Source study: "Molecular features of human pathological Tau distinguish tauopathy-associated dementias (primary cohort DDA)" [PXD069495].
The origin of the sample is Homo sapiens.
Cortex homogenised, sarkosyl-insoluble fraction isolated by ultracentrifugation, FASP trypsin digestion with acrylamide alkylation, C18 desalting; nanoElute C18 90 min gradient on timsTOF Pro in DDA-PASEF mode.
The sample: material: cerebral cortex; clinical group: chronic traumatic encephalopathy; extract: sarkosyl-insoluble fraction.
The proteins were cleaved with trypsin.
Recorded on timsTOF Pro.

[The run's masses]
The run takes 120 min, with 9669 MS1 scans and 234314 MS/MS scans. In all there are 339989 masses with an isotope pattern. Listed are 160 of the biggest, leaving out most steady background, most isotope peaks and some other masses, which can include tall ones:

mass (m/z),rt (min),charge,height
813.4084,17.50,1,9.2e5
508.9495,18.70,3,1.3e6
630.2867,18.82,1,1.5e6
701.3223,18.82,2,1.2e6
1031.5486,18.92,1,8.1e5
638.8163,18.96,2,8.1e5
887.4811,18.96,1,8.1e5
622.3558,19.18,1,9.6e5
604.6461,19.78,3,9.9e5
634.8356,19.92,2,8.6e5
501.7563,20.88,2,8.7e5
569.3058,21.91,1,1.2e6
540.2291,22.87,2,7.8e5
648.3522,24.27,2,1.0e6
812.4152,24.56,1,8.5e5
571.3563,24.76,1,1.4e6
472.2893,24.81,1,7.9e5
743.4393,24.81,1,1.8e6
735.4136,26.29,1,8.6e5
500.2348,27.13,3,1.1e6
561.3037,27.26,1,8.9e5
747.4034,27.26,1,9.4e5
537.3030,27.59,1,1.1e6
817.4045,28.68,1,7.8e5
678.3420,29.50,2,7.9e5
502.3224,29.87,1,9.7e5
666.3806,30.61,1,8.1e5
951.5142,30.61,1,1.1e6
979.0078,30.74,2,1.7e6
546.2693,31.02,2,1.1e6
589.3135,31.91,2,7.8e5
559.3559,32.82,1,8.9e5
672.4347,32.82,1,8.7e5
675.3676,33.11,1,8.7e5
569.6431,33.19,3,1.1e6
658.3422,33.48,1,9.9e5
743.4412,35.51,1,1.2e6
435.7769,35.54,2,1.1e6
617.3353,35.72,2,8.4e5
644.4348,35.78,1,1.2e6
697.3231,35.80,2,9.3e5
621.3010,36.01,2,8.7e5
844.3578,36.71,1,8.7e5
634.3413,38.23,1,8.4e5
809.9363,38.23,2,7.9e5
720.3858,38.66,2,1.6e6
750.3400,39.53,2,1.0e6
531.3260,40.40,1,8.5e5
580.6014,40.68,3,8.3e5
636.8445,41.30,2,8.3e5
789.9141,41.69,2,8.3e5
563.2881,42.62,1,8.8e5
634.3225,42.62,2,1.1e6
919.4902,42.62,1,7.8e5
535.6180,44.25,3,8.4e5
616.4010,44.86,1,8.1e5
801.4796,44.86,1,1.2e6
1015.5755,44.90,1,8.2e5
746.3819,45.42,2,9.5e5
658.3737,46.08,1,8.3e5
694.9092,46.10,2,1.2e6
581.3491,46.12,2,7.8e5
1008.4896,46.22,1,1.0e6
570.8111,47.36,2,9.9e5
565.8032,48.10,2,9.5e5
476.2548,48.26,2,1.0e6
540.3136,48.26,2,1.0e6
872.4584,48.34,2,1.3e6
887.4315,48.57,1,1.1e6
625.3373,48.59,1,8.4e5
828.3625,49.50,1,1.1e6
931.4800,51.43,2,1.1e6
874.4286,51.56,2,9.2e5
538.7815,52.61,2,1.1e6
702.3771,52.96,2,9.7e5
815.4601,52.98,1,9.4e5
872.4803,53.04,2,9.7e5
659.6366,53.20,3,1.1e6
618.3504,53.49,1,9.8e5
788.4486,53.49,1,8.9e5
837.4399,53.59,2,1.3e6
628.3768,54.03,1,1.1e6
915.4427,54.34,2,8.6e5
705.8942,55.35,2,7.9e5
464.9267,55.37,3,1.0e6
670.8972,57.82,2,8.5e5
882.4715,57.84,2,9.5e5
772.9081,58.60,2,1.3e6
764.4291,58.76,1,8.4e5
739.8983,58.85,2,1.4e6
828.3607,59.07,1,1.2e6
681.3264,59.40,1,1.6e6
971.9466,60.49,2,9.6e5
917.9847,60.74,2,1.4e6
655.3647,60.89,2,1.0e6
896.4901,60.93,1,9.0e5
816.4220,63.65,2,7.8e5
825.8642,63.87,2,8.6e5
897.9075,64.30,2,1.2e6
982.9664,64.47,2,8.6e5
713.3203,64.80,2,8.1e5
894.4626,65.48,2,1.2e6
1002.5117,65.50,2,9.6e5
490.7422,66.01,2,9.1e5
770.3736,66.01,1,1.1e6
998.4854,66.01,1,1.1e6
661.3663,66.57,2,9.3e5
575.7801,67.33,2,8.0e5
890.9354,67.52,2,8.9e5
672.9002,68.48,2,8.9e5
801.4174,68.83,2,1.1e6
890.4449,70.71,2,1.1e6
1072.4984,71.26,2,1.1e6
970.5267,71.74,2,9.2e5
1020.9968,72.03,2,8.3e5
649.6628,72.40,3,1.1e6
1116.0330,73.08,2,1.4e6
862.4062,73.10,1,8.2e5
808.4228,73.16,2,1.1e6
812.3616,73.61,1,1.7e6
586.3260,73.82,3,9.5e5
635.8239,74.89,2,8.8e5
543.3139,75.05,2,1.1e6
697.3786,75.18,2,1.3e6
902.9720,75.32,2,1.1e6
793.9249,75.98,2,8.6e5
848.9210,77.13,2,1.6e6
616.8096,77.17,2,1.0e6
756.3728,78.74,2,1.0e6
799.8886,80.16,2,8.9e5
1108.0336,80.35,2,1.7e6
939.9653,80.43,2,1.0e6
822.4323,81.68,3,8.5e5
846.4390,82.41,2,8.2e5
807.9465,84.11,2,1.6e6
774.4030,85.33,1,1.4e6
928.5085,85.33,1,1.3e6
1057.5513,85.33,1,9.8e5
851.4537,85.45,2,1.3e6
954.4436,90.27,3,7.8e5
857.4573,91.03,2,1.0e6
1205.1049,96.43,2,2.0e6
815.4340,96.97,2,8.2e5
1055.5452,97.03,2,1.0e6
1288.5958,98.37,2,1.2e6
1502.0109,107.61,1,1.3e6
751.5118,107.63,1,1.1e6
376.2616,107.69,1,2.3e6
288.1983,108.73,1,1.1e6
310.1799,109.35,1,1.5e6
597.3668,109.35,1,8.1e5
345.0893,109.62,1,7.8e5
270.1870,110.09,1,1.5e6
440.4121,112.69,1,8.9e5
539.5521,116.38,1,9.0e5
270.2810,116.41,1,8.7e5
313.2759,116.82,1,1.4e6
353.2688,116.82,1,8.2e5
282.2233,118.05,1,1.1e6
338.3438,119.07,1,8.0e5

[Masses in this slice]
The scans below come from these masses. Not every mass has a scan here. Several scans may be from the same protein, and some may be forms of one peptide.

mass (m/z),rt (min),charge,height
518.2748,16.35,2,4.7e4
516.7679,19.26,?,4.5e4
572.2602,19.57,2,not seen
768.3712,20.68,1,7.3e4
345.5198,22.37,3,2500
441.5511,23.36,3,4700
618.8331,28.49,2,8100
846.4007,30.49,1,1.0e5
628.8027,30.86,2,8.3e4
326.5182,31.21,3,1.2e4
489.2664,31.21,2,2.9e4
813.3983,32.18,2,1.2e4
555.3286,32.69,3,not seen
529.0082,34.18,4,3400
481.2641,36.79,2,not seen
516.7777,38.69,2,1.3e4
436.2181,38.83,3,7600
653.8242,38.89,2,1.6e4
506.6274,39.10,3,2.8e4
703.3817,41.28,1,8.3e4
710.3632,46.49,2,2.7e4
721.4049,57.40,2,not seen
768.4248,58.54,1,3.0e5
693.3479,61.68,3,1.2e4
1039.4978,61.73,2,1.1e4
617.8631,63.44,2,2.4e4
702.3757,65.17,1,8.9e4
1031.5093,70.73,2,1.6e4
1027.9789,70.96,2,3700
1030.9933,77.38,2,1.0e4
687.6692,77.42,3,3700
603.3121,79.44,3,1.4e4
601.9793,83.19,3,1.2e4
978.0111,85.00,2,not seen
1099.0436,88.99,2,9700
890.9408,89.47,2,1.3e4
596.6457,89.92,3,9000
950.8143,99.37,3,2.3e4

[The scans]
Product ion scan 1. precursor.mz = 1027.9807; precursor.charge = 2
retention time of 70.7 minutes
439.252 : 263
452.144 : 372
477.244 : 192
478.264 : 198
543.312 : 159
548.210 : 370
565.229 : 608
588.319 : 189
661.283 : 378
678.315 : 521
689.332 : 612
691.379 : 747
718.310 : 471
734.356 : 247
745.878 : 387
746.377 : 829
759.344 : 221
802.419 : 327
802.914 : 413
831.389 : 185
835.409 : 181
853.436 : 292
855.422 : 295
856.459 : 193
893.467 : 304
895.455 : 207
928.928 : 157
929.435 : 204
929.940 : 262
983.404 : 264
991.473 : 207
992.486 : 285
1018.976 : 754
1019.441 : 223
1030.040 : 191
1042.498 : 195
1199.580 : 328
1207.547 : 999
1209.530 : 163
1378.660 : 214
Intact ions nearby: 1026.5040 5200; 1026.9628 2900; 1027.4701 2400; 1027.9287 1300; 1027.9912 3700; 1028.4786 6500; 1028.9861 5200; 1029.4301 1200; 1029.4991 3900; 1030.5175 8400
Identified fragments: {"1207.547": "y10", "1018.976": "parent-H2O++", "689.332": "y12++", "565.229": "b5", "678.315": "b6", "718.310": "b7-NH3", "802.914": "y14++ M+1", "745.878": "y13++", "661.283": "b6-NH3", "452.144": "b4", "548.210": "b5-NH3", "802.419": "y14++", "991.473": "y8", "831.389": "b8-NH3"}
Proposed sequence: QAC[Trioxidation]TLLGISESHQM[Oxidation]GIFR, 35%; none of these, 65%
Protein: Unconventional myosin-Va (MYO5A, Q9Y4I1), if the peptide is right

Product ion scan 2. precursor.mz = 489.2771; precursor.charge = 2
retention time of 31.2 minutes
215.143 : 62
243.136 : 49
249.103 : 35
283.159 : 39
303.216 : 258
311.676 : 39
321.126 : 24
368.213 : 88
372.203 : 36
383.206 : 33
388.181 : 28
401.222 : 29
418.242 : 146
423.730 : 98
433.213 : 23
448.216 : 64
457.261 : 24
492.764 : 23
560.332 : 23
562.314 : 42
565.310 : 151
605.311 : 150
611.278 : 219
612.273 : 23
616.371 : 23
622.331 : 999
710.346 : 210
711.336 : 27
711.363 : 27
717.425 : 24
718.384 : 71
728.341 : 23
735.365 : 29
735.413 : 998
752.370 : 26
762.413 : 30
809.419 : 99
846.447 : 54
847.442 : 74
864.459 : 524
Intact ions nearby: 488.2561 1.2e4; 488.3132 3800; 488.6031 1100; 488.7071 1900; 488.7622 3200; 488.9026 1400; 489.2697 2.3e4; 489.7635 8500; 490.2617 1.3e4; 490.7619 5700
Identified fragments: {"622.331": "y5", "735.413": "y6", "864.459": "y7", "303.216": "y2", "565.310": "y4", "605.311": "y5-NH3", "418.242": "y3", "423.730": "y7-H2O++", "368.213": "y6++", "718.384": "y6-NH3", "215.143": "a2", "846.447": "y7-H2O", "243.136": "b2", "283.159": "y4++"}
Proposed sequence: IEIGFDKR, 99%
Protein: Unconventional myosin-Va (MYO5A, Q9Y4I1)

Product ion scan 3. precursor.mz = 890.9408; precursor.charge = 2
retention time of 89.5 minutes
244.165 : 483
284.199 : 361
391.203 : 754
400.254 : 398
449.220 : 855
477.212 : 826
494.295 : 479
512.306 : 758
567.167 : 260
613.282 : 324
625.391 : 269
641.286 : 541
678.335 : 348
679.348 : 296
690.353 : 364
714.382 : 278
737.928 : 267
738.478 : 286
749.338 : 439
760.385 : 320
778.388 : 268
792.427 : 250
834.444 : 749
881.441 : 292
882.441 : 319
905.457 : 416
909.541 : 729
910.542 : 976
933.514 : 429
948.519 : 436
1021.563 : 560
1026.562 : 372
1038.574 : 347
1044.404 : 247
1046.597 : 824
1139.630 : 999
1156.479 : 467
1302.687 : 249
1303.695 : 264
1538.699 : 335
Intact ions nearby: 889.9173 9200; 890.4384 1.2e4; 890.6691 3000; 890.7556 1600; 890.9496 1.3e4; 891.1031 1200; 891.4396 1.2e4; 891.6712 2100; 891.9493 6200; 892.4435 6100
Identified fragments: {"512.306": "b5", "391.203": "y3", "244.165": "y2", "494.295": "b5-H2O", "1156.479": "y9", "749.338": "y12++", "284.199": "b3", "882.441": "parent-NH3++", "738.478": "b7", "625.391": "b6"}
Proposed sequence: LGILDLLDEEC[Trioxidation]KM[Oxidation]PK, 35%; none of these, 65%
Protein: Unconventional myosin-Va (MYO5A, Q9Y4I1), if the peptide is right

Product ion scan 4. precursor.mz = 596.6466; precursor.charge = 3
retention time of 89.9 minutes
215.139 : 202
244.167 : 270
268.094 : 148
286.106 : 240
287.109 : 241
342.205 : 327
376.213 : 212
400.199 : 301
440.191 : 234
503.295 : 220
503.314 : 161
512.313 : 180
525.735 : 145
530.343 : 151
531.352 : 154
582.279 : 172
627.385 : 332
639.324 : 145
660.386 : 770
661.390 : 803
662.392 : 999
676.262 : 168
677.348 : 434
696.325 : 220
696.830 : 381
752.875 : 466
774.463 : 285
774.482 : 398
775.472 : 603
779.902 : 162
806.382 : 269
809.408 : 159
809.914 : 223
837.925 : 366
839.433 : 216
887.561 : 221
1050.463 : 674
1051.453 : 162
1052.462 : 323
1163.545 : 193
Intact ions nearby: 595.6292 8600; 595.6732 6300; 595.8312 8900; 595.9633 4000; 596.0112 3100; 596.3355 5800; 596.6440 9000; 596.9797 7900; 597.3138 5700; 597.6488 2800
Identified fragments: {"1050.463": "y8", "752.875": "y12++", "677.348": "y5", "837.925": "y14++", "342.205": "ILD internal", "244.167": "y2", "806.382": "y6", "809.914": "y13++ M+1", "503.295": "y4", "696.325": "y11++", "1163.545": "y9", "512.313": "b5", "582.279": "y9++", "809.408": "y13++", "525.735": "y8++"}
Proposed sequence: LGILDLLDEEC[Propionamide]KMPK, 99%
Protein: Unconventional myosin-Va (MYO5A, Q9Y4I1)

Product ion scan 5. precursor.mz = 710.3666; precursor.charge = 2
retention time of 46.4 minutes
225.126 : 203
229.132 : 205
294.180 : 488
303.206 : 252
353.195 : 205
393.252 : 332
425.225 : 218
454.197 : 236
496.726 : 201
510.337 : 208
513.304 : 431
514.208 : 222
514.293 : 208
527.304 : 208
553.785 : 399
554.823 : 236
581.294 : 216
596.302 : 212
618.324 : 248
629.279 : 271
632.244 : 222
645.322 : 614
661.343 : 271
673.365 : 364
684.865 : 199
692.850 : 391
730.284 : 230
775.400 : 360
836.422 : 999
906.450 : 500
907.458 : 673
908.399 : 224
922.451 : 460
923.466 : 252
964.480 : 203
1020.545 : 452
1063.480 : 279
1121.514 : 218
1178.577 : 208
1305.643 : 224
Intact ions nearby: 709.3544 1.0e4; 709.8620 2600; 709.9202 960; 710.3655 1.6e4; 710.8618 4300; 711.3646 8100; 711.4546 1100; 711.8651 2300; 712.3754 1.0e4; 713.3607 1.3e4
Identified fragments: {"294.180": "y2", "922.451": "y7", "775.400": "y6", "393.252": "y3", "661.343": "y5", "1178.577": "y9", "225.126": "b2-NH3"}
Proposed sequence: LQQQFNMHVFK, 99%
Protein: Unconventional myosin-Va (MYO5A, Q9Y4I1) (or a close relative)

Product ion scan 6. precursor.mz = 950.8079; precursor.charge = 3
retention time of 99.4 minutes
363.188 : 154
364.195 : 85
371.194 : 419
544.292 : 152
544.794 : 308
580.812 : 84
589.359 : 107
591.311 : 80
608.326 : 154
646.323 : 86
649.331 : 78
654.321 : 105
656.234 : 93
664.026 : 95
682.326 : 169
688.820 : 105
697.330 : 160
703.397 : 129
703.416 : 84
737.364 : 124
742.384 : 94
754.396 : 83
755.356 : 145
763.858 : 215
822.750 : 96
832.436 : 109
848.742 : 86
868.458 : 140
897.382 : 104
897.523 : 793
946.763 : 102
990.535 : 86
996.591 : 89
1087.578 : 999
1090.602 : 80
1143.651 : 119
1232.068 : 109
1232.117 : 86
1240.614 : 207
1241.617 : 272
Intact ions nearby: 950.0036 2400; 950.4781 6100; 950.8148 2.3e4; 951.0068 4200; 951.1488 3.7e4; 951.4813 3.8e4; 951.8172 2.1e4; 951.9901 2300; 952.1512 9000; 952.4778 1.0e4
Identified fragments: {"1087.578": "y9", "371.194": "b3", "1240.614": "y20++", "363.188": "y3", "608.326": "y10++", "544.292": "y9++", "868.458": "b7", "703.397": "y6", "737.364": "b6-H2O", "589.359": "y5", "654.321": "b5", "990.535": "y8", "1232.117": "y20-NH3++"}
Proposed sequence: EQIPWTLIDFYDNQPC[Propionamide]INLIESK, 90%
Protein: Unconventional myosin-Va (MYO5A, Q9Y4I1)

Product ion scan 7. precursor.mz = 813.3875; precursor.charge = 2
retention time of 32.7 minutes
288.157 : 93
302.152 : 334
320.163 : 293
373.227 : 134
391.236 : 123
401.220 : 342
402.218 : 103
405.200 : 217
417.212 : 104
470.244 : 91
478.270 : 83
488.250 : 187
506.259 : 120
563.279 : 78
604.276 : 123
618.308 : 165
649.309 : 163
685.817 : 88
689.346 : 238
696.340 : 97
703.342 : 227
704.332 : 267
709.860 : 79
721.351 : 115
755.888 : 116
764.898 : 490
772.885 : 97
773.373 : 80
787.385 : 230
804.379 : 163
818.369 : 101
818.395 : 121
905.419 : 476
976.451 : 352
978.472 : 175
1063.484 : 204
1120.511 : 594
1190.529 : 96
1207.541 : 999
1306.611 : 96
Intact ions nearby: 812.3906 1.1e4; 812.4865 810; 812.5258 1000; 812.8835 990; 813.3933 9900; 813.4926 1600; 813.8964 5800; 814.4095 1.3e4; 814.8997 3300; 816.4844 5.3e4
Identified fragments: {"1207.541": "y12", "1120.511": "y11", "905.419": "y8", "976.451": "y9", "401.220": "b4-H2O", "302.152": "b3-H2O", "320.163": "b3", "704.332": "y14++", "689.346": "y6", "703.342": "b8-H2O", "405.200": "y3", "1063.484": "y10", "488.250": "b5-H2O", "618.308": "y5", "804.379": "parent-H2O++", "604.276": "y12++", "818.395": "y7", "506.259": "b5", "721.351": "b8", "1190.529": "y12-NH3", "1306.611": "y13", "288.157": "TVS internal", "563.279": "b6"}
Proposed sequence: FATVSGSASEANVEEK, 99%
Protein: Unconventional myosin-Va (MYO5A, Q9Y4I1)

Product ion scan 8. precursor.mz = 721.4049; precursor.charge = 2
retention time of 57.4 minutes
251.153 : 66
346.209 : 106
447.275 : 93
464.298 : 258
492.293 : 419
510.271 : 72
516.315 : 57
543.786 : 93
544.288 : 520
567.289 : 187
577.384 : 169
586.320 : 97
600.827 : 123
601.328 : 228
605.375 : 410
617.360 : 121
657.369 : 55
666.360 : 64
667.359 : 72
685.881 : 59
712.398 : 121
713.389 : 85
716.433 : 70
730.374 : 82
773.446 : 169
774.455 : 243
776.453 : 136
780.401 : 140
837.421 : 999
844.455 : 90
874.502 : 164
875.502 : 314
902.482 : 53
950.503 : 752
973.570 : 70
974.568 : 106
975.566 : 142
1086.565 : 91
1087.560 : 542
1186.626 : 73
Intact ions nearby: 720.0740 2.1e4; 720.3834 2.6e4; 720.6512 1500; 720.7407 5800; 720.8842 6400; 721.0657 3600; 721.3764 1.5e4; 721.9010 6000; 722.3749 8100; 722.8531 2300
Identified fragments: {"837.421": "y8", "950.503": "y9", "1087.560": "y10", "544.288": "y10++", "492.293": "b5", "605.375": "b6", "875.502": "b9", "464.298": "a5", "567.289": "y5", "577.384": "a6", "780.401": "y7", "776.453": "b8", "600.827": "y11++", "712.398": "parent-H2O++", "510.271": "y4", "666.360": "y6", "685.881": "y13++", "657.369": "y12++"}
Proposed sequence: AGILHLGNVGFTSR, 99%
Protein: Unconventional myosin-Va (MYO5A, Q9Y4I1)

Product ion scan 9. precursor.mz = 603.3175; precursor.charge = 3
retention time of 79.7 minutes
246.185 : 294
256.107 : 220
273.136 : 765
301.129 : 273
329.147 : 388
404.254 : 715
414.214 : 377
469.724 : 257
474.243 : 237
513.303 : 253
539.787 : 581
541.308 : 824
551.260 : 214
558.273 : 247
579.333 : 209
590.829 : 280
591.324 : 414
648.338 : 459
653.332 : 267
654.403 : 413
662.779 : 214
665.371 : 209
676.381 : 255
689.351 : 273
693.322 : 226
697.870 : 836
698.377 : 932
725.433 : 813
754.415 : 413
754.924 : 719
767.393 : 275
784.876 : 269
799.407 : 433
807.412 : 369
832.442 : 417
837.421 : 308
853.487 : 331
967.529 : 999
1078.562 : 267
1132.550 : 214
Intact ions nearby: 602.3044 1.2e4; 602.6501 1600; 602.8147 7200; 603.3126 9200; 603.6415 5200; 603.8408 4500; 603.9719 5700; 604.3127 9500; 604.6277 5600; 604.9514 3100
Identified fragments: {"967.529": "y9", "698.377": "y13++ M+1", "697.870": "y13++", "541.308": "y5", "725.433": "y7", "273.136": "a2", "404.254": "y4", "648.338": "y12++", "654.403": "y6", "754.415": "y14++", "329.147": "VDN internal", "414.214": "b3", "853.487": "y8", "246.185": "y2", "590.829": "y11++", "301.129": "b2", "689.351": "y13-NH3++"}
Proposed sequence: NWIVDNVNQALHSAVK, 99%
Protein: Unconventional myosin-Va (MYO5A, Q9Y4I1)

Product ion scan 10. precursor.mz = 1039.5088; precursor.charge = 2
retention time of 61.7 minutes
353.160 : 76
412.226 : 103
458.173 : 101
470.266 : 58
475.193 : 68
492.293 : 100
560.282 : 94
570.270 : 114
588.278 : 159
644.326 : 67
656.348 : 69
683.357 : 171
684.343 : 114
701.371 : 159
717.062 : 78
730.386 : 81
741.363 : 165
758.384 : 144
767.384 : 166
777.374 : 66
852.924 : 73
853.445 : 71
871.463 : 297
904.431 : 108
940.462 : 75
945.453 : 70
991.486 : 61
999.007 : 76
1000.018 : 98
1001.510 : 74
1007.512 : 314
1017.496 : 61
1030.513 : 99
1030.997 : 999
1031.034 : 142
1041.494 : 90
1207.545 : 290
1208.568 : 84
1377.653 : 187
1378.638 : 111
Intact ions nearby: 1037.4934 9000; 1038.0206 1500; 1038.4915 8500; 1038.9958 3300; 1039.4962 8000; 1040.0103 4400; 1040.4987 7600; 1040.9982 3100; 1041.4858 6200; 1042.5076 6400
Identified fragments: {"1030.997": "parent-NH3++", "1007.512": "parent-CH4SO++", "871.463": "b8", "1207.545": "y10", "1377.653": "y12", "683.357": "b6-H2O", "767.384": "y6", "741.363": "b7-NH3", "701.371": "b6", "588.278": "b5", "758.384": "b7", "570.270": "b5-H2O", "684.343": "b6-NH3", "904.431": "y7", "458.173": "b4-NH3", "492.293": "y4", "1030.513": "parent-H2O++", "560.282": "a5", "730.386": "a7", "852.924": "y15++", "853.445": "b8-H2O", "475.193": "b4", "991.486": "y8"}
Proposed sequence: QAC[Propionamide]TLLGISESHQM[Oxidation]GIFR, 99%
Protein: Unconventional myosin-Va (MYO5A, Q9Y4I1)

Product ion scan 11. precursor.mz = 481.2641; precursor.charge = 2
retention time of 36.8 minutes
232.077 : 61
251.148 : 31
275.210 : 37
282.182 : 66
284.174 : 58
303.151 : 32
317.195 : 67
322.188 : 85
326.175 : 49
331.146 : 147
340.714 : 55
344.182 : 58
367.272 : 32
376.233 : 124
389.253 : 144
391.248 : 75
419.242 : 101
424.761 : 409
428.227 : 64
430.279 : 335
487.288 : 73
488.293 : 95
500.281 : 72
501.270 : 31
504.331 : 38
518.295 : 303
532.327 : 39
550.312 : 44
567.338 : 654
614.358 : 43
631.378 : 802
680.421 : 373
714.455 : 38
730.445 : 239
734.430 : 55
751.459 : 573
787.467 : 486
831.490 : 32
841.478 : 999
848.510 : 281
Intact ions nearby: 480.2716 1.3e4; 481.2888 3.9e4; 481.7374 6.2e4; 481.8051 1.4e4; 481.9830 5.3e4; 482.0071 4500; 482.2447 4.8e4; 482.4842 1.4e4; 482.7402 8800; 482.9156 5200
Identified fragments: {"631.378": "y5", "787.467": "y7", "518.295": "y4", "730.445": "y6", "331.146": "b3", "389.253": "y3", "500.281": "y4-H2O", "232.077": "b2", "344.182": "LET internal", "326.175": "LET-H2O internal", "614.358": "y5-NH3", "303.151": "a3", "501.270": "y4-NH3"}
Proposed sequence: C[Propionamide]GVLETIR, 99%
Protein: Unconventional myosin-Va (MYO5A, Q9Y4I1) (or a close relative)

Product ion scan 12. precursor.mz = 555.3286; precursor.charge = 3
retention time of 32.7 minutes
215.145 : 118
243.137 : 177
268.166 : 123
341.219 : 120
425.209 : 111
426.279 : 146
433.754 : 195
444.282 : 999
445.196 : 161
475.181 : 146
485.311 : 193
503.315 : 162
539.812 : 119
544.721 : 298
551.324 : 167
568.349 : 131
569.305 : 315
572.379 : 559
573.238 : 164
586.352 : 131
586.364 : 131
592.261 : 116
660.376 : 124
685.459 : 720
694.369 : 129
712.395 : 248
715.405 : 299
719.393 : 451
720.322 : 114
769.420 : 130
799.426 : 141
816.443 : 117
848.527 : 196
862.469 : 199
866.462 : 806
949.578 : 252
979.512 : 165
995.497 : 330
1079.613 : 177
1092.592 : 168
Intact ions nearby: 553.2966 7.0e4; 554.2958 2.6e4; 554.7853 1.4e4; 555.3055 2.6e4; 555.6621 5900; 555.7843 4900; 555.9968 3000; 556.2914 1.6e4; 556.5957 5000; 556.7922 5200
Identified fragments: {"444.282": "y4", "685.459": "y6", "572.379": "y5", "715.405": "b7", "949.578": "y8", "848.527": "y7", "485.311": "b5", "1092.592": "b10", "979.512": "b9", "426.279": "y4-H2O", "799.426": "b8-NH3", "568.349": "b6-H2O", "586.352": "b6", "539.812": "y9++", "816.443": "b8"}
Proposed sequence: KLATATETYIKPISK, 99%
Protein: Unconventional myosin-Va (MYO5A, Q9Y4I1)

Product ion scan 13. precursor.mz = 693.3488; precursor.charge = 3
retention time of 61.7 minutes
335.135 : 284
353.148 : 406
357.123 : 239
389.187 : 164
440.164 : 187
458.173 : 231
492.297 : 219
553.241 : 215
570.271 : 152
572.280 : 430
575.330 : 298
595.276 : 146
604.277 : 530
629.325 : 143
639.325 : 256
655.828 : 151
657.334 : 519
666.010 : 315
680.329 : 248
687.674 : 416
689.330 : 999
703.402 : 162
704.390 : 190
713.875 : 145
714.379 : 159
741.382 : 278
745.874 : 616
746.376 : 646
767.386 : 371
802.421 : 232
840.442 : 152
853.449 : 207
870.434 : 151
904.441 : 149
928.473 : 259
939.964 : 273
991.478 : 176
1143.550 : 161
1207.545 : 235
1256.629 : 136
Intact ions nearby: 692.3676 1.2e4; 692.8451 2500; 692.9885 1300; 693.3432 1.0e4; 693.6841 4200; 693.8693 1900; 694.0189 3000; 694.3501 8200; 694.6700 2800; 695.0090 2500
Same neutral mass as scan 10, at another charge and at about the same time. Recurring here: scan 10's y4, y6, y7, y8 and y10.
Identified fragments: {"689.330": "y12++", "746.376": "y13++ M+1", "745.874": "y13++", "604.277": "y10++", "657.334": "y12-CH4SO++", "572.280": "y10-CH4SO++", "687.674": "parent-NH3+++", "767.386": "y6", "575.330": "y5-CH4SO", "939.964": "y16++", "639.325": "y5", "680.329": "y12-H2O++", "357.123": "b3-NH3", "1207.545": "y10", "802.421": "y14++", "458.173": "b4-NH3", "492.297": "y4", "853.449": "b8-H2O", "991.478": "y8", "389.187": "C[Propionamide]TL internal", "1143.550": "y10-CH4SO", "714.379": "y13-CH4SO++ M+1", "570.271": "b5-H2O", "840.442": "y7-CH4SO", "904.441": "y7", "595.276": "y10-H2O++", "713.875": "y13-CH4SO++", "1256.629": "y11-CH4SO"}
Proposed sequence: QAC[Propionamide]TLLGISESHQM[Oxidation]GIFR, 99%
Protein: Unconventional myosin-Va (MYO5A, Q9Y4I1)

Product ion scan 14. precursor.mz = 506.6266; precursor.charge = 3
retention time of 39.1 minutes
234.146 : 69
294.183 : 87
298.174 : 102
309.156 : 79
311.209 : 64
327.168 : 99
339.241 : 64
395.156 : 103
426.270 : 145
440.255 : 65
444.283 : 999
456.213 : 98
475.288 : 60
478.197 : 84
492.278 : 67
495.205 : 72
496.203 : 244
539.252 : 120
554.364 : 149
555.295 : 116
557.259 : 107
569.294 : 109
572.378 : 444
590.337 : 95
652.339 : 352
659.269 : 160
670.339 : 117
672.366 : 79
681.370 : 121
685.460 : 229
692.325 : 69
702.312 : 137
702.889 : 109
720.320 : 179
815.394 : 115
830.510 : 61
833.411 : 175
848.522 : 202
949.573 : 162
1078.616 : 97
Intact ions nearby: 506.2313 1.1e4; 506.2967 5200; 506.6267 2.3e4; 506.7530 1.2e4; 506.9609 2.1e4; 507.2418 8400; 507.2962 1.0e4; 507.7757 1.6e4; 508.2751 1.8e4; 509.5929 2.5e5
Against scan 12, the neutral mass is about 146.11 Da lighter. Recurring here: that scan's y4, y5, y6, y7 and y8. Moved by the same mass: that scan's b6 to 440.255 (b5 here), b7 to 569.294 (b6 here), b8 to 670.339 (b7 here), b9 to 833.411 (b8 here).
Identified fragments: {"444.283": "y4", "572.378": "y5", "652.339": "b7-H2O", "685.460": "y6", "848.522": "y7", "833.411": "b8", "949.573": "y8", "554.364": "y5-H2O", "426.270": "y4-H2O", "670.339": "b7", "815.394": "b8-H2O", "569.294": "b6", "702.889": "y13++", "298.174": "PIS internal", "327.168": "AT[Dehydrated]AT internal", "1078.616": "y9", "590.337": "y10++", "234.146": "y2", "440.255": "b5", "339.241": "IKP internal", "830.510": "y7-H2O", "475.288": "y8++"}
Proposed sequence: LAT[Dehydrated]ATETYIKPISK, 80%; LATAT[Dehydrated]ETYIKPISK, 5%; none of these, 15%
The doubt is over which residue is modified.
Protein: Unconventional myosin-Va (MYO5A, Q9Y4I1)

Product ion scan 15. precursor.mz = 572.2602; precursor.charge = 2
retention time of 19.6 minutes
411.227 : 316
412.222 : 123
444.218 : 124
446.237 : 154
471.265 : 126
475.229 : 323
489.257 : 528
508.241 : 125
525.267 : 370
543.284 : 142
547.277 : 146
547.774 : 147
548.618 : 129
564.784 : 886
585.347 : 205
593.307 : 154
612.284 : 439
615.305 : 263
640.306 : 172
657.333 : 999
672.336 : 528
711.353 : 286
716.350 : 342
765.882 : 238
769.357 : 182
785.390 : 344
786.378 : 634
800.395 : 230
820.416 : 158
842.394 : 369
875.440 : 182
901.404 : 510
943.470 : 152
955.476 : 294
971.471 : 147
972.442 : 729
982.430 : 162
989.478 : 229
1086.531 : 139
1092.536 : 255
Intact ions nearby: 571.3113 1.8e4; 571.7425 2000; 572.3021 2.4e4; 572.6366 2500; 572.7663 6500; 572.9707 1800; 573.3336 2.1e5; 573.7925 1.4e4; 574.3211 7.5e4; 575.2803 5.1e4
Identified fragments: {"972.442": "y8", "786.378": "y6", "672.336": "y5", "901.404": "y7", "525.267": "y4", "411.227": "y3", "769.357": "y6-NH3", "508.241": "y4-NH3"}
Proposed sequence: GNADNFNYTK, 99%
Protein: Unconventional myosin-Va (MYO5A, Q9Y4I1)

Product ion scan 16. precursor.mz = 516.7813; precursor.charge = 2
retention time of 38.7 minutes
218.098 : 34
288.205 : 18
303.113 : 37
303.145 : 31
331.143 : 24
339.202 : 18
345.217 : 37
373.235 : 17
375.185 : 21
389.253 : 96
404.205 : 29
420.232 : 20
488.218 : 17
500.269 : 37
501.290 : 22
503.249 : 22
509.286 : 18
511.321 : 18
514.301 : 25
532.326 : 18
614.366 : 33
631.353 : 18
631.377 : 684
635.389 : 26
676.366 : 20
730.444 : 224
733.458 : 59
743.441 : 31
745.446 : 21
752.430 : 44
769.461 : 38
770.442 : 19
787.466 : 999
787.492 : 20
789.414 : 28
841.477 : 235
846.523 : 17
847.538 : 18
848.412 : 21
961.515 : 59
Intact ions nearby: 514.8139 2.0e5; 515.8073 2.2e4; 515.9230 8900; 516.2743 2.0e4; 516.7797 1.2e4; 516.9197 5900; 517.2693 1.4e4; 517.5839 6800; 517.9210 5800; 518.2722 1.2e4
Relative to scan 11, the neutral mass is about 71.03 Da heavier. Shared peaks include that scan's y3, y5, y6 and y7. Shifted by that mass: scan 11's b2 to 303.113 (b3 here).
Identified fragments: {"787.466": "y7", "631.377": "y5", "730.444": "y6", "389.253": "y3", "961.515": "y8", "769.461": "y7-H2O", "303.113": "b3", "218.098": "a2", "331.143": "C[Propionamide]GV internal", "770.442": "y7-NH3", "288.205": "y2"}
Proposed sequence: AC[Propionamide]GVLETIR, 99%
Protein: Unconventional myosin-Va (MYO5A, Q9Y4I1) (or a close relative)

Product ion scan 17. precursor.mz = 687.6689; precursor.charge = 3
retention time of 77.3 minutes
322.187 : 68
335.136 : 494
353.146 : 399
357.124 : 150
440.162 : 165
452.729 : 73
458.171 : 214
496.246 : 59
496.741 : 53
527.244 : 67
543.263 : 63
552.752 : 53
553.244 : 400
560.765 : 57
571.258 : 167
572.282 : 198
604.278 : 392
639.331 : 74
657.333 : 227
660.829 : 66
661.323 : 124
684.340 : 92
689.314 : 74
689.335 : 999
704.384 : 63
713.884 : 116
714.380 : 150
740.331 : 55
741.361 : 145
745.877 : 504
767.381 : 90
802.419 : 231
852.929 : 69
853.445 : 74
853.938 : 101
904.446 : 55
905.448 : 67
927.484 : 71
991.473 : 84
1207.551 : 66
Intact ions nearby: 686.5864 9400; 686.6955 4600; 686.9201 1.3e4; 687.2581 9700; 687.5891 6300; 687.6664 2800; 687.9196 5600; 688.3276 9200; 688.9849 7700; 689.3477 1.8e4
Against scan 10, the neutral mass is about 17.02 Da lighter. Shared peaks include that scan's y6, y7, y8, y10 and y15++. Moved by the same mass: that scan's b4 to 458.171, b5 to 571.258, b6 to 684.340, b7 to 741.361.
Identified fragments: {"689.335": "y12++", "745.877": "y13++", "553.244": "b5-H2O", "604.278": "y10++", "802.419": "y14++", "657.333": "y12-CH4SO++", "458.171": "b4", "572.282": "y10-CH4SO++", "571.258": "b5", "440.162": "b4-H2O", "357.124": "b3", "741.361": "b7", "684.340": "b6", "767.381": "y6", "991.473": "y8", "639.331": "y5", "452.729": "y7++", "927.484": "y8-CH4SO", "852.929": "y15++", "322.187": "y2", "660.829": "y11++", "1207.551": "y10", "543.263": "a5", "496.246": "y8++", "560.765": "y9++", "904.446": "y7"}
Proposed sequence: [Gln->pyro-Glu]-QAC[Propionamide]TLLGISESHQM[Oxidation]GIFR, 99%
Protein: Unconventional myosin-Va (MYO5A, Q9Y4I1)

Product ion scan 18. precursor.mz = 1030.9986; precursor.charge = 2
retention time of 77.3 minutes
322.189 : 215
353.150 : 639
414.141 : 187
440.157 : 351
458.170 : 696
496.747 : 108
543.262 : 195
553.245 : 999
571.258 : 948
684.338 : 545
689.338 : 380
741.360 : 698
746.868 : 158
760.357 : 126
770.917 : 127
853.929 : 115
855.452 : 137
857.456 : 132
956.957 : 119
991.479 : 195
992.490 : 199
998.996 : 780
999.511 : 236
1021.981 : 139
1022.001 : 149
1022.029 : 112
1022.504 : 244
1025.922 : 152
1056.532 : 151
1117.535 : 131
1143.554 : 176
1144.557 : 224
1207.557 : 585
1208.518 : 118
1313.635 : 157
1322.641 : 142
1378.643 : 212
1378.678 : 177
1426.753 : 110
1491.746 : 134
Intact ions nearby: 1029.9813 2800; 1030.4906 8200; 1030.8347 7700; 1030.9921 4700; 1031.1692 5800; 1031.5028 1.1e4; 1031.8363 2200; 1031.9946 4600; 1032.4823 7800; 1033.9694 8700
Same neutral mass as scan 17, at another charge and at about the same time. The peaks in common include scan 17's b4, b5, b6, b7, y2, y8, y10 and y12++.
Identified fragments: {"553.245": "b5-H2O", "571.258": "b5", "998.996": "parent-CH4SO++", "741.360": "b7", "458.170": "b4", "1207.557": "y10", "684.338": "b6", "689.338": "y12++", "440.157": "b4-H2O", "1022.504": "parent-NH3++", "1144.557": "y10-CH4SO M+1", "322.189": "y2", "992.490": "y8 M+1", "543.262": "a5", "991.479": "y8", "1143.554": "y10-CH4SO", "1022.001": "parent-H2O++", "1426.753": "y13-CH4SO"}
Proposed sequence: [Gln->pyro-Glu]-QAC[Propionamide]TLLGISESHQM[Oxidation]GIFR, 90%
Protein: Unconventional myosin-Va (MYO5A, Q9Y4I1)

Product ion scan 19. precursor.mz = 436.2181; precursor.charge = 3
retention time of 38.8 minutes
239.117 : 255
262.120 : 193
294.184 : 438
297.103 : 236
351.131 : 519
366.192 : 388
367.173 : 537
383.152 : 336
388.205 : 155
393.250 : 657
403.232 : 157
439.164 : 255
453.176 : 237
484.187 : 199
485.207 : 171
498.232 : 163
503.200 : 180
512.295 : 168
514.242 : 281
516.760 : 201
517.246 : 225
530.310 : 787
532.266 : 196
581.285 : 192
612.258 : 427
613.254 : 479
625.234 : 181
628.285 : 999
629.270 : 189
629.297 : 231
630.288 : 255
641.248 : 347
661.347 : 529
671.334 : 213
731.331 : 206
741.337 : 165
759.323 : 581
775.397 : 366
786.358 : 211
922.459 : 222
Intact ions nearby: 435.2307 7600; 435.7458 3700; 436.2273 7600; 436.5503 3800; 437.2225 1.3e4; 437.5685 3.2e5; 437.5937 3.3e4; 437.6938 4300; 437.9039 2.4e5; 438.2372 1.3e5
Relative to scan 5, this peptide measures about 113.09 Da lighter. Shared peaks include scan 5's y2, y3, y5, y6 and y7.
Identified fragments: {"628.285": "b5-H2O", "530.310": "y4", "393.250": "y3", "759.323": "b6-H2O", "367.173": "b3-H2O", "661.347": "y5", "294.184": "y2", "775.397": "y6", "383.152": "NMH internal", "514.242": "b4-H2O", "239.117": "b2-H2O", "517.246": "y8-NH3++", "922.459": "y7", "262.120": "FN internal", "581.285": "y9-NH3++", "629.270": "b5-NH3", "498.232": "b8-H2O++", "388.205": "y6++"}
Proposed sequence: QQQFNMHVFK, 99%
Protein: Unconventional myosin-Va (MYO5A, Q9Y4I1) (or a close relative)

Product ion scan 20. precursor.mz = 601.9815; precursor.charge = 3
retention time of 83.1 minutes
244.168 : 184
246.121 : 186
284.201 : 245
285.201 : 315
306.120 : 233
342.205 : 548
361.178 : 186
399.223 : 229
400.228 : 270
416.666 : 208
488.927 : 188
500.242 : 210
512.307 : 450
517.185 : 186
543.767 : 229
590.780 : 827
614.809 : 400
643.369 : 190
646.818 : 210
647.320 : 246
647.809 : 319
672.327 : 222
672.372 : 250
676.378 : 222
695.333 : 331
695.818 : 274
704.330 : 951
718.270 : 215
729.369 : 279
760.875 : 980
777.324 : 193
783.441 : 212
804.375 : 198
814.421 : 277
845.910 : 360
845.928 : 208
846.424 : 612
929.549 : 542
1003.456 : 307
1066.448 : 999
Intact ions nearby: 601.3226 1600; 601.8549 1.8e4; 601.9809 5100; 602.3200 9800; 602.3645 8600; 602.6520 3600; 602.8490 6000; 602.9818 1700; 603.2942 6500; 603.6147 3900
Against scan 4, the neutral mass is about 16.00 Da heavier. Recurring here: that scan's b5 and y2. Moved by the same mass, divided by the ion's charge: scan 4's y8 to 1066.448, y11++ to 704.330, y12++ to 760.875, y14++ to 845.928.
Identified fragments: {"1066.448": "y8", "760.875": "y12++", "704.330": "y11++", "342.205": "ILD internal", "512.307": "b5", "695.333": "y11-H2O++", "695.818": "y11-NH3++", "647.320": "y10++ M+1", "284.201": "b3", "399.223": "GILD internal", "646.818": "y10++", "845.928": "y14++", "804.375": "y6-H2O", "244.168": "y2"}
Proposed sequence: LGILDLLDEEC[Propionamide]KM[Oxidation]PK, 90%
Protein: Unconventional myosin-Va (MYO5A, Q9Y4I1)

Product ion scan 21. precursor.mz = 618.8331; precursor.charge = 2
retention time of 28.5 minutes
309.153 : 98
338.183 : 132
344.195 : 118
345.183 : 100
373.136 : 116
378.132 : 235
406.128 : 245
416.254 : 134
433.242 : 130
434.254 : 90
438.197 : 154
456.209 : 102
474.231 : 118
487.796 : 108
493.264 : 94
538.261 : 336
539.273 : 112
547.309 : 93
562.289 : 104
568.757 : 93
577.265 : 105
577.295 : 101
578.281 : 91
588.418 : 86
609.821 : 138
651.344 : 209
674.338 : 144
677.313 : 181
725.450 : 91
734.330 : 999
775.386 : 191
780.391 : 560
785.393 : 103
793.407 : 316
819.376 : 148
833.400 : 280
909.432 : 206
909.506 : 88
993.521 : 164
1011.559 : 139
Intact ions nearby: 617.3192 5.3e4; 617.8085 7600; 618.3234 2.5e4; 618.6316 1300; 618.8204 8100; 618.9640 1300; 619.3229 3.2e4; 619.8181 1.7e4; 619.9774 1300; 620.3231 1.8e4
Identified fragments: {"793.407": "y6", "775.386": "y6-H2O", "993.521": "y8", "609.821": "parent-H2O++", "345.183": "b3"}
Proposed sequence: KDTVFEEQIK, 50%; none of these, 50%
Protein: Unconventional myosin-Va (MYO5A, Q9Y4I1), if the peptide is right

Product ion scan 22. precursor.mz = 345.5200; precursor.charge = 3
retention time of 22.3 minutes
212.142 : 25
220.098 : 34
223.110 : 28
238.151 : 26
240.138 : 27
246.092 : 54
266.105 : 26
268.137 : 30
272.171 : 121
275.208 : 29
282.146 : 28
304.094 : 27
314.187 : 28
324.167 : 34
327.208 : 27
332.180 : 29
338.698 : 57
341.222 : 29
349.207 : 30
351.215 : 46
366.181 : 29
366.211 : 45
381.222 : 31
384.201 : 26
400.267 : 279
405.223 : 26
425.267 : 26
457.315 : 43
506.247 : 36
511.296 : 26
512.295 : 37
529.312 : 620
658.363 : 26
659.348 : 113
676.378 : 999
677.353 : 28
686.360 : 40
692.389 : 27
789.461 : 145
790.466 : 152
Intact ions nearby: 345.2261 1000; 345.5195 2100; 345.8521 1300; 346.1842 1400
Identified fragments: {"676.378": "y5", "529.312": "y4", "400.267": "y3", "789.461": "y6", "272.171": "y2", "659.348": "y5-NH3", "338.698": "y5++", "246.092": "b2", "506.247": "b4", "511.296": "y4-H2O", "658.363": "y5-H2O"}
Proposed sequence: C[Propionamide]ALFEKPR, 99%
Protein: Unconventional myosin-Va (MYO5A, Q9Y4I1)

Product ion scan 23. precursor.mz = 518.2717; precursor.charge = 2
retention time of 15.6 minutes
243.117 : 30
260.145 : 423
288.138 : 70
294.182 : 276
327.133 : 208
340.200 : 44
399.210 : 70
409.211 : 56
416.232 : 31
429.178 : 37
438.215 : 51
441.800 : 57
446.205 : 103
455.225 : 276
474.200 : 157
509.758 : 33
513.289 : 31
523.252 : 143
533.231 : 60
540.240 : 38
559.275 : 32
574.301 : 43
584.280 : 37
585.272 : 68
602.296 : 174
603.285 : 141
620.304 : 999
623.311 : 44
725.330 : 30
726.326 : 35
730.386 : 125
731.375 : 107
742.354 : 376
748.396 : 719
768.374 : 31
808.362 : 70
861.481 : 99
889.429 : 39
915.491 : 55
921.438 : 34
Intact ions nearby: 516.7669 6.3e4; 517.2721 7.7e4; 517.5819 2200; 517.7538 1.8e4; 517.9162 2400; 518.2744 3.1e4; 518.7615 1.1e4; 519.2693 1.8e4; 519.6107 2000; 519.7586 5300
Identified fragments: {"620.304": "y5", "748.396": "y6", "260.145": "a2", "742.354": "b6", "294.182": "y2", "455.225": "KPND internal", "327.133": "PND internal", "602.296": "y5-H2O", "474.200": "PNDF internal", "523.252": "y4", "603.285": "y5-NH3", "730.386": "y6-H2O", "731.375": "y6-NH3", "861.481": "y7", "288.138": "b2", "399.210": "b3-NH3", "409.211": "y3", "340.200": "KPN internal", "889.429": "b7", "509.758": "parent-NH3++", "416.232": "b3", "513.289": "b4", "725.330": "b6-NH3"}
Proposed sequence: C[Propionamide]IKPNDFK, 99%
Protein: Unconventional myosin-Va (MYO5A, Q9Y4I1)

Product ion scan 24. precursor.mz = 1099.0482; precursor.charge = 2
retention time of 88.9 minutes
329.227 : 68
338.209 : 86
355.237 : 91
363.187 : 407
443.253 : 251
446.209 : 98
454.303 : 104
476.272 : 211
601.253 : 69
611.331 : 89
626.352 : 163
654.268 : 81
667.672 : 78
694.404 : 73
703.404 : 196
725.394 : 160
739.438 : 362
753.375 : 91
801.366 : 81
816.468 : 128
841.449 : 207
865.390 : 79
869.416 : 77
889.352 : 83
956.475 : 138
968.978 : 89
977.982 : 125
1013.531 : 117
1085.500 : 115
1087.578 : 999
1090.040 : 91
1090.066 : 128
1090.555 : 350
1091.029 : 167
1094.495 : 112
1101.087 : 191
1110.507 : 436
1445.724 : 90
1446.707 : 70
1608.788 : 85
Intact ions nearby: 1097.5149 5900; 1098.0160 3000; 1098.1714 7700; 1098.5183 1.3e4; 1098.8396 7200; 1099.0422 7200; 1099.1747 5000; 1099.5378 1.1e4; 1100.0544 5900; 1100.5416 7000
Against scan 6, the neutral mass is about 653.32 Da lighter. Recurring here: scan 6's y3, y6 and y9.
Identified fragments: {"1087.578": "y9", "1110.507": "b9", "363.187": "y3", "443.253": "b4", "476.272": "y4", "703.404": "y6", "816.468": "y7", "454.303": "INLI internal", "753.375": "b6", "1090.040": "parent-H2O++", "869.416": "y14-NH3++"}
Proposed sequence: TLIDFYDNQPC[Propionamide]INLIESK, 90%
Protein: Unconventional myosin-Va (MYO5A, Q9Y4I1)

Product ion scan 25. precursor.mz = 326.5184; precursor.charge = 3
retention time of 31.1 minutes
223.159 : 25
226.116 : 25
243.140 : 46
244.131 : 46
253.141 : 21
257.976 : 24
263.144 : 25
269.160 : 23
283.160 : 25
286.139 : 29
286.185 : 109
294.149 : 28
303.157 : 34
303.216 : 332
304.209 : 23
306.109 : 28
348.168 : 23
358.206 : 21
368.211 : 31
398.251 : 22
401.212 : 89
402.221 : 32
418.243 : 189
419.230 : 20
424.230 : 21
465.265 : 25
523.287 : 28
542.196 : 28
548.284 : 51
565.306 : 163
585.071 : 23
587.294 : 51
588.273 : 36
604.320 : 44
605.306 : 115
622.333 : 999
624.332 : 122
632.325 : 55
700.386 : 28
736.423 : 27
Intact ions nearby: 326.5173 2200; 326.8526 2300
The same neutral mass as scan 2, in a different charge state and at about the same time. Recurring here: that scan's y2, y3, y4, y4++, y5 and y6++.
Identified fragments: {"622.333": "y5", "303.216": "y2", "418.243": "y3", "565.306": "y4", "605.306": "y5-NH3", "286.185": "y2-NH3", "401.212": "y3-NH3", "548.284": "y4-NH3", "244.131": "DK internal", "604.320": "y5-H2O", "303.157": "y5-NH3++", "402.221": "b7++", "368.211": "y6++", "283.160": "y4++"}
Proposed sequence: IEIGFDKR, 99%
Protein: Unconventional myosin-Va (MYO5A, Q9Y4I1)

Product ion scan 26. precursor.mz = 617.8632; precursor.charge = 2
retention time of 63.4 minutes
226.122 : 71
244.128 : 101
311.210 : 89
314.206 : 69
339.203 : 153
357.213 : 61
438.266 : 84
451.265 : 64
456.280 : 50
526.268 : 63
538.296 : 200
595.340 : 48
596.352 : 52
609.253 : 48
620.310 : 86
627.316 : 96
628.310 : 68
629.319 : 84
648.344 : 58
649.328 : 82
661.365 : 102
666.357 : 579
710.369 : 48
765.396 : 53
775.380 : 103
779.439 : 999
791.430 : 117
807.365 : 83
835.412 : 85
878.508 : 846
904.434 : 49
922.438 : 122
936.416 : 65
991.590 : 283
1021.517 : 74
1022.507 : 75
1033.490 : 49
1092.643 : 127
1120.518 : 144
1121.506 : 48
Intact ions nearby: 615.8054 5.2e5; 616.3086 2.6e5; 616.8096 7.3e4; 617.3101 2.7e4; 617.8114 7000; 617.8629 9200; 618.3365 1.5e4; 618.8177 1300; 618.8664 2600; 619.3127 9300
Identified fragments: {"779.439": "y6", "878.508": "y7", "666.357": "y5", "991.590": "y8", "538.296": "y4", "339.203": "b4-H2O", "1092.643": "y9", "244.128": "b3", "438.266": "b5-H2O", "649.328": "y5-NH3", "314.206": "TIV internal", "451.265": "y3", "357.213": "b4", "648.344": "y5-H2O", "456.280": "b5"}
Proposed sequence: AATIVLQSYLR, 99%
Protein: Unconventional myosin-Va (MYO5A, Q9Y4I1)

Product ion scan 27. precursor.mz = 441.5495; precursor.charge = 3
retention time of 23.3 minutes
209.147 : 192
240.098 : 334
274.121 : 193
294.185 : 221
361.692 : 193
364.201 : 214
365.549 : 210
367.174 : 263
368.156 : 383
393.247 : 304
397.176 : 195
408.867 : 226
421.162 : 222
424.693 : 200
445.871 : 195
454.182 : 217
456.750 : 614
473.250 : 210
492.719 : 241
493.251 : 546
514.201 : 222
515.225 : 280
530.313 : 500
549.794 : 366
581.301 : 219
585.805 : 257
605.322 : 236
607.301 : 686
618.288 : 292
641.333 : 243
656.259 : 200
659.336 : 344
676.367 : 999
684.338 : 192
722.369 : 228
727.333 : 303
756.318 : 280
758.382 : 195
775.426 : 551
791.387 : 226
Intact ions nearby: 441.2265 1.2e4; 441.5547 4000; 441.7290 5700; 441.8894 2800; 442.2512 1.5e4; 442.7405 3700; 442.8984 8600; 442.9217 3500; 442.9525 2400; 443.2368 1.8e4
Compared with scan 19, the neutral mass is about 15.99 Da heavier. Shared peaks include scan 19's y2, y3 and y4. Shifted by that mass: that scan's y6 to 791.387.
Identified fragments: {"530.313": "y4", "368.156": "b3-NH3", "240.098": "b2-NH3", "393.247": "y3", "515.225": "b8++", "367.174": "b3-H2O", "791.387": "y6", "294.185": "y2"}
Proposed sequence: QQQFNM[Oxidation]HVFK, 70%; none of these, 30%
Protein: Unconventional myosin-Va (MYO5A, Q9Y4I1) (or a close relative), if the peptide is right

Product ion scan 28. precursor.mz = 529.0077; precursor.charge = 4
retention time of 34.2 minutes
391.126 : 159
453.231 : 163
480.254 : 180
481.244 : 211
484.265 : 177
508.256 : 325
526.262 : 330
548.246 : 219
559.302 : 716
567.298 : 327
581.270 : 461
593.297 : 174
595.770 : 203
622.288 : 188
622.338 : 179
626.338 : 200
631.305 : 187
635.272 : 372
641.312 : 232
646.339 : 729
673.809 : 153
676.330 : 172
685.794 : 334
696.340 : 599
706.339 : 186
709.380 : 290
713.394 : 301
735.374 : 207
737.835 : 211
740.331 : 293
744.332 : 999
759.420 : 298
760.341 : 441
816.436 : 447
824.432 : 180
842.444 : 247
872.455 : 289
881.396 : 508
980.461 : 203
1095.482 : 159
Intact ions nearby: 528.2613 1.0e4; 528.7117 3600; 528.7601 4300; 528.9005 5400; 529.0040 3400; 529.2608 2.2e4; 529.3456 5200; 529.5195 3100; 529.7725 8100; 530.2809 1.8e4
Identified fragments: {"696.340": "y6-CH4SO", "760.341": "y6", "526.262": "b6", "567.298": "y5-CH4SO", "508.256": "b6-H2O", "737.835": "y13++", "631.305": "y5", "484.265": "y4"}
Proposed sequence: QGGSPVIEGVDDAKEM[Oxidation]AHTR, 90%
Protein: Unconventional myosin-Va (MYO5A, Q9Y4I1)
Likely co-fragmented peptide: DVTC[Propionamide]DVHYENYR (3+), giving y4 581.270, y5 744.332, y6 881.396, y7 980.461, y8 1095.482

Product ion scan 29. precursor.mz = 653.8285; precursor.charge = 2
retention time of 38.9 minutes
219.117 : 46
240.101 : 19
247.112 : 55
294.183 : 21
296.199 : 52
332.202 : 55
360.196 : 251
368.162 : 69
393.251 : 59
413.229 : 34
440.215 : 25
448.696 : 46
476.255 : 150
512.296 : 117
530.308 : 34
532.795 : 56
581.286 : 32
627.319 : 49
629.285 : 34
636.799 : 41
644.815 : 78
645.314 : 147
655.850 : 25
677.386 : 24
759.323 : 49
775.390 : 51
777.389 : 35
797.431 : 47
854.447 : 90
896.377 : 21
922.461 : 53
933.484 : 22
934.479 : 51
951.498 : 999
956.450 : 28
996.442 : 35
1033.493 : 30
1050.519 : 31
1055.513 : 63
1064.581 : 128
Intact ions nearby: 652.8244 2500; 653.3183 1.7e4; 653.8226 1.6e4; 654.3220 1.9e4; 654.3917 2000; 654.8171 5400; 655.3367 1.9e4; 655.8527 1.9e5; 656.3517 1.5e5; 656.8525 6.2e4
The same neutral mass as scan 19, at another charge and at about the same time. The peaks in common include scan 19's y2, y3, y4, y6 and y7.
Identified fragments: {"645.314": "parent-NH3++", "512.296": "y4-H2O", "644.815": "parent-H2O++", "368.162": "b3-NH3", "393.251": "y3", "922.461": "y7", "775.390": "y6", "759.323": "b6-H2O", "448.696": "b7-H2O++", "996.442": "b8-NH3", "530.308": "y4", "581.286": "y9-NH3++", "1050.519": "y8", "1033.493": "y8-NH3", "294.183": "y2", "896.377": "b7-H2O", "240.101": "b2-NH3"}
Proposed sequence: QQQFNMHVFK, 99%
Protein: Unconventional myosin-Va (MYO5A, Q9Y4I1) (or a close relative)

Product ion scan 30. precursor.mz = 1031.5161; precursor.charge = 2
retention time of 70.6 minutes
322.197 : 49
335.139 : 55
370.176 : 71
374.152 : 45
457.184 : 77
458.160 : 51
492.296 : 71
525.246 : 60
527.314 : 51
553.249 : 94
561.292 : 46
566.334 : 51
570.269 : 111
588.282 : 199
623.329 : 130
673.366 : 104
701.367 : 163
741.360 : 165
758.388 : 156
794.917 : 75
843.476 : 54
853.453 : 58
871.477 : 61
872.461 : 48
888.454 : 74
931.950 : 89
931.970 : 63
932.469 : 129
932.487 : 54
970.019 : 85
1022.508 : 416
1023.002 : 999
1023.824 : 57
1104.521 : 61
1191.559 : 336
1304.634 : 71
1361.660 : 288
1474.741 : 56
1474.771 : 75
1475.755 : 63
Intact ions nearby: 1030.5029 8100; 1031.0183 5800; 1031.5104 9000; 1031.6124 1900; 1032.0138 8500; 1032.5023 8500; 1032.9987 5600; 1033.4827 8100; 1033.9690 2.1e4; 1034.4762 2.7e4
Compared with scan 10, the neutral mass is about 15.99 Da lighter. The peaks in common include scan 10's b5, b6, b7, b8 and y4. Moved by the same mass: that scan's y7 to 888.454, y10 to 1191.559, y12 to 1361.660.
Identified fragments: {"1023.002": "parent-NH3++", "1022.508": "parent-H2O++", "1191.559": "y10", "1361.660": "y12", "588.282": "b5", "741.360": "b7-NH3", "701.367": "b6", "758.388": "b7", "623.329": "y5", "932.469": "y16++ M+1", "570.269": "b5-H2O", "673.366": "a6", "457.184": "b4-H2O", "888.454": "y7", "492.296": "y4", "1304.634": "y11", "931.970": "y16++", "1475.755": "y13 M+1", "1104.521": "y9", "871.477": "b8", "853.453": "b8-H2O", "1474.741": "y13", "843.476": "a8", "374.152": "b3"}
Proposed sequence: QAC[Propionamide]TLLGISESHQMGIFR, 99%
Protein: Unconventional myosin-Va (MYO5A, Q9Y4I1)

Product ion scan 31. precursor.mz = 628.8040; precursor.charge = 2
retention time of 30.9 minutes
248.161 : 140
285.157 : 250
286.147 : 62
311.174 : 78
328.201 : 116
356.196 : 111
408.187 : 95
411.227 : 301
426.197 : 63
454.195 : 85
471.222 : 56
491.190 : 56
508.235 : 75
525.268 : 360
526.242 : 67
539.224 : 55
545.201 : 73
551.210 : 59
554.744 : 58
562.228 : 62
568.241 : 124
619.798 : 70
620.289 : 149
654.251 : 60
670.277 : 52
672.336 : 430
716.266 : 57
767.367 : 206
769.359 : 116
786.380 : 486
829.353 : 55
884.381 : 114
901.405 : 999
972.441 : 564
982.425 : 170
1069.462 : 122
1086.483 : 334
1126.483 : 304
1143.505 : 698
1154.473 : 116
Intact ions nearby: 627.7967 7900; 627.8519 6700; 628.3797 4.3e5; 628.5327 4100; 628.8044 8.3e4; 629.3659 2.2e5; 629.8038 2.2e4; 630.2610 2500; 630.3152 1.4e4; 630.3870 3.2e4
Compared with scan 15, the neutral mass is about 113.09 Da heavier. The peaks in common include scan 15's y3, y4, y5, y6, y7 and y8.
Identified fragments: {"901.405": "y7", "1143.505": "y10", "972.441": "y8", "786.380": "y6", "672.336": "y5", "525.268": "y4", "1086.483": "y9", "1126.483": "y10-NH3", "411.227": "y3", "285.157": "b3", "620.289": "parent-NH3++", "248.161": "y2", "568.241": "b6-NH3", "1069.462": "y9-NH3", "328.201": "a4", "769.359": "y6-NH3", "884.381": "y7-NH3", "356.196": "b4", "454.195": "b5-NH3", "508.235": "y4-NH3", "619.798": "parent-H2O++", "491.190": "DNFN internal", "471.222": "b5", "539.224": "NFNY internal", "829.353": "b8-NH3"}
Proposed sequence: LGNADNFNYTK, 99%
Protein: Unconventional myosin-Va (MYO5A, Q9Y4I1)

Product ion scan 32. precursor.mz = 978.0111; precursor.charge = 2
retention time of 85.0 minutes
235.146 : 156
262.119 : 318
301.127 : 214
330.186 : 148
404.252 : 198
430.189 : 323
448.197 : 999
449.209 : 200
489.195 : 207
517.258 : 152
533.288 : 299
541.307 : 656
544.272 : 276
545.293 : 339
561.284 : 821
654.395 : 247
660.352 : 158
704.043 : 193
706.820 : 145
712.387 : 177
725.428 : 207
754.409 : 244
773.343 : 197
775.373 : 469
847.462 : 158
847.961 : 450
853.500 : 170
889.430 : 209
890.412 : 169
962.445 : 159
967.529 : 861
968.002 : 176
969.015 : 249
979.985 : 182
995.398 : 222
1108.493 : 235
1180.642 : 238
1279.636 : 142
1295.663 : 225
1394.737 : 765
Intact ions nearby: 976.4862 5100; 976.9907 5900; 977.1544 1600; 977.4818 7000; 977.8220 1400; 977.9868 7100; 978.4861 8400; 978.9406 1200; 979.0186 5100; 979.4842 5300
Against scan 9, the neutral mass is about 147.08 Da heavier. Recurring here: that scan's y4, y5, y6, y7, y8, y9 and y14++. Moved by the same mass: that scan's b2 to 448.197 (b3 here), b3 to 561.284 (b4 here).
Identified fragments: {"448.197": "b3", "967.529": "y9", "561.284": "b4", "1394.737": "y13", "541.307": "y5", "775.373": "b6", "430.189": "b3-H2O", "262.119": "b2", "533.288": "a4", "969.015": "parent-H2O++", "654.395": "y6", "754.409": "y14++", "1180.642": "y11", "1295.663": "y12", "301.127": "NW internal", "889.430": "b7", "725.428": "y7", "404.252": "y4", "853.500": "y8", "660.352": "b5", "847.462": "y15++"}
Proposed sequence: FNWIVDNVNQALHSAVK, 99%
Protein: Unconventional myosin-Va (MYO5A, Q9Y4I1)

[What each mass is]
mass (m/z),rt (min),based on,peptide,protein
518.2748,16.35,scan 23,C[Propionamide]IKPNDFK,MYO5A
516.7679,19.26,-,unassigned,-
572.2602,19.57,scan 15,GNADNFNYTK,MYO5A
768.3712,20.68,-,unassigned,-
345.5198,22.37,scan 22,C[Propionamide]ALFEKPR,MYO5A
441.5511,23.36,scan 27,QQQFNM[Oxidation]HVFK (uncertain),"MYO5A (or a close relative), if the peptide is right"
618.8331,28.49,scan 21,KDTVFEEQIK (uncertain),"MYO5A, if the peptide is right"
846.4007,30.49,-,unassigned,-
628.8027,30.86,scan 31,LGNADNFNYTK,MYO5A
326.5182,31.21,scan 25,IEIGFDKR,MYO5A
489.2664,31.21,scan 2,IEIGFDKR,MYO5A
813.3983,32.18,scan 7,FATVSGSASEANVEEK,MYO5A
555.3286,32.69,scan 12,KLATATETYIKPISK,MYO5A
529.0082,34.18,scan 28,QGGSPVIEGVDDAKEM[Oxidation]AHTR,MYO5A
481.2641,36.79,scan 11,C[Propionamide]GVLETIR,MYO5A (or a close relative)
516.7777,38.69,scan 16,AC[Propionamide]GVLETIR,MYO5A (or a close relative)
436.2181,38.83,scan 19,QQQFNMHVFK,MYO5A (or a close relative)
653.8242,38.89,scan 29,QQQFNMHVFK,MYO5A (or a close relative)
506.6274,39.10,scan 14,LAT[Dehydrated]ATETYIKPISK (site uncertain),MYO5A
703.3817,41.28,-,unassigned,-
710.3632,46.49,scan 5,LQQQFNMHVFK,MYO5A (or a close relative)
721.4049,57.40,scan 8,AGILHLGNVGFTSR,MYO5A
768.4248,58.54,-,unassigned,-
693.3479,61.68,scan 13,QAC[Propionamide]TLLGISESHQM[Oxidation]GIFR,MYO5A
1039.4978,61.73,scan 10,QAC[Propionamide]TLLGISESHQM[Oxidation]GIFR,MYO5A
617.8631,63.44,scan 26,AATIVLQSYLR,MYO5A
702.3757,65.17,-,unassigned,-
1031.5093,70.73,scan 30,QAC[Propionamide]TLLGISESHQMGIFR,MYO5A
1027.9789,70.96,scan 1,QAC[Trioxidation]TLLGISESHQM[Oxidation]GIFR (only a guess),"MYO5A, if the peptide is right"
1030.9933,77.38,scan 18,[Gln->pyro-Glu]-QAC[Propionamide]TLLGISESHQM[Oxidation]GIFR,MYO5A
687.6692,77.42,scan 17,[Gln->pyro-Glu]-QAC[Propionamide]TLLGISESHQM[Oxidation]GIFR,MYO5A
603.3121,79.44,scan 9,NWIVDNVNQALHSAVK,MYO5A
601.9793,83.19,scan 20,LGILDLLDEEC[Propionamide]KM[Oxidation]PK,MYO5A
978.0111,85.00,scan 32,FNWIVDNVNQALHSAVK,MYO5A
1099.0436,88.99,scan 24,TLIDFYDNQPC[Propionamide]INLIESK,MYO5A
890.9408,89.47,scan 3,LGILDLLDEEC[Trioxidation]KM[Oxidation]PK (only a guess),"MYO5A, if the peptide is right"
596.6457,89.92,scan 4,LGILDLLDEEC[Propionamide]KMPK,MYO5A
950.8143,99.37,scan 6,EQIPWTLIDFYDNQPC[Propionamide]INLIESK,MYO5A

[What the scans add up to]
- Scans 2, 4, 5, 6, 7, 8, 9, 10, 11, 12, 13, 14, 15, 16, 17, 18, 19, 20, 22, 23, 24, 25, 26, 28, 29, 30, 31 and 32: 21 peptides of Unconventional myosin-Va (MYO5A, Q9Y4I1). These scans cover residues 180-195, 224-231, 279-327, 330-343, 379-393, 412-428, 461-471, 480-517, 535-542, 660-667, 683-691 and 839-849 of its 1855 residues. 4 of the peptides could also come from a close relative. Scans 1, 3, 21 and 27 may belong here too.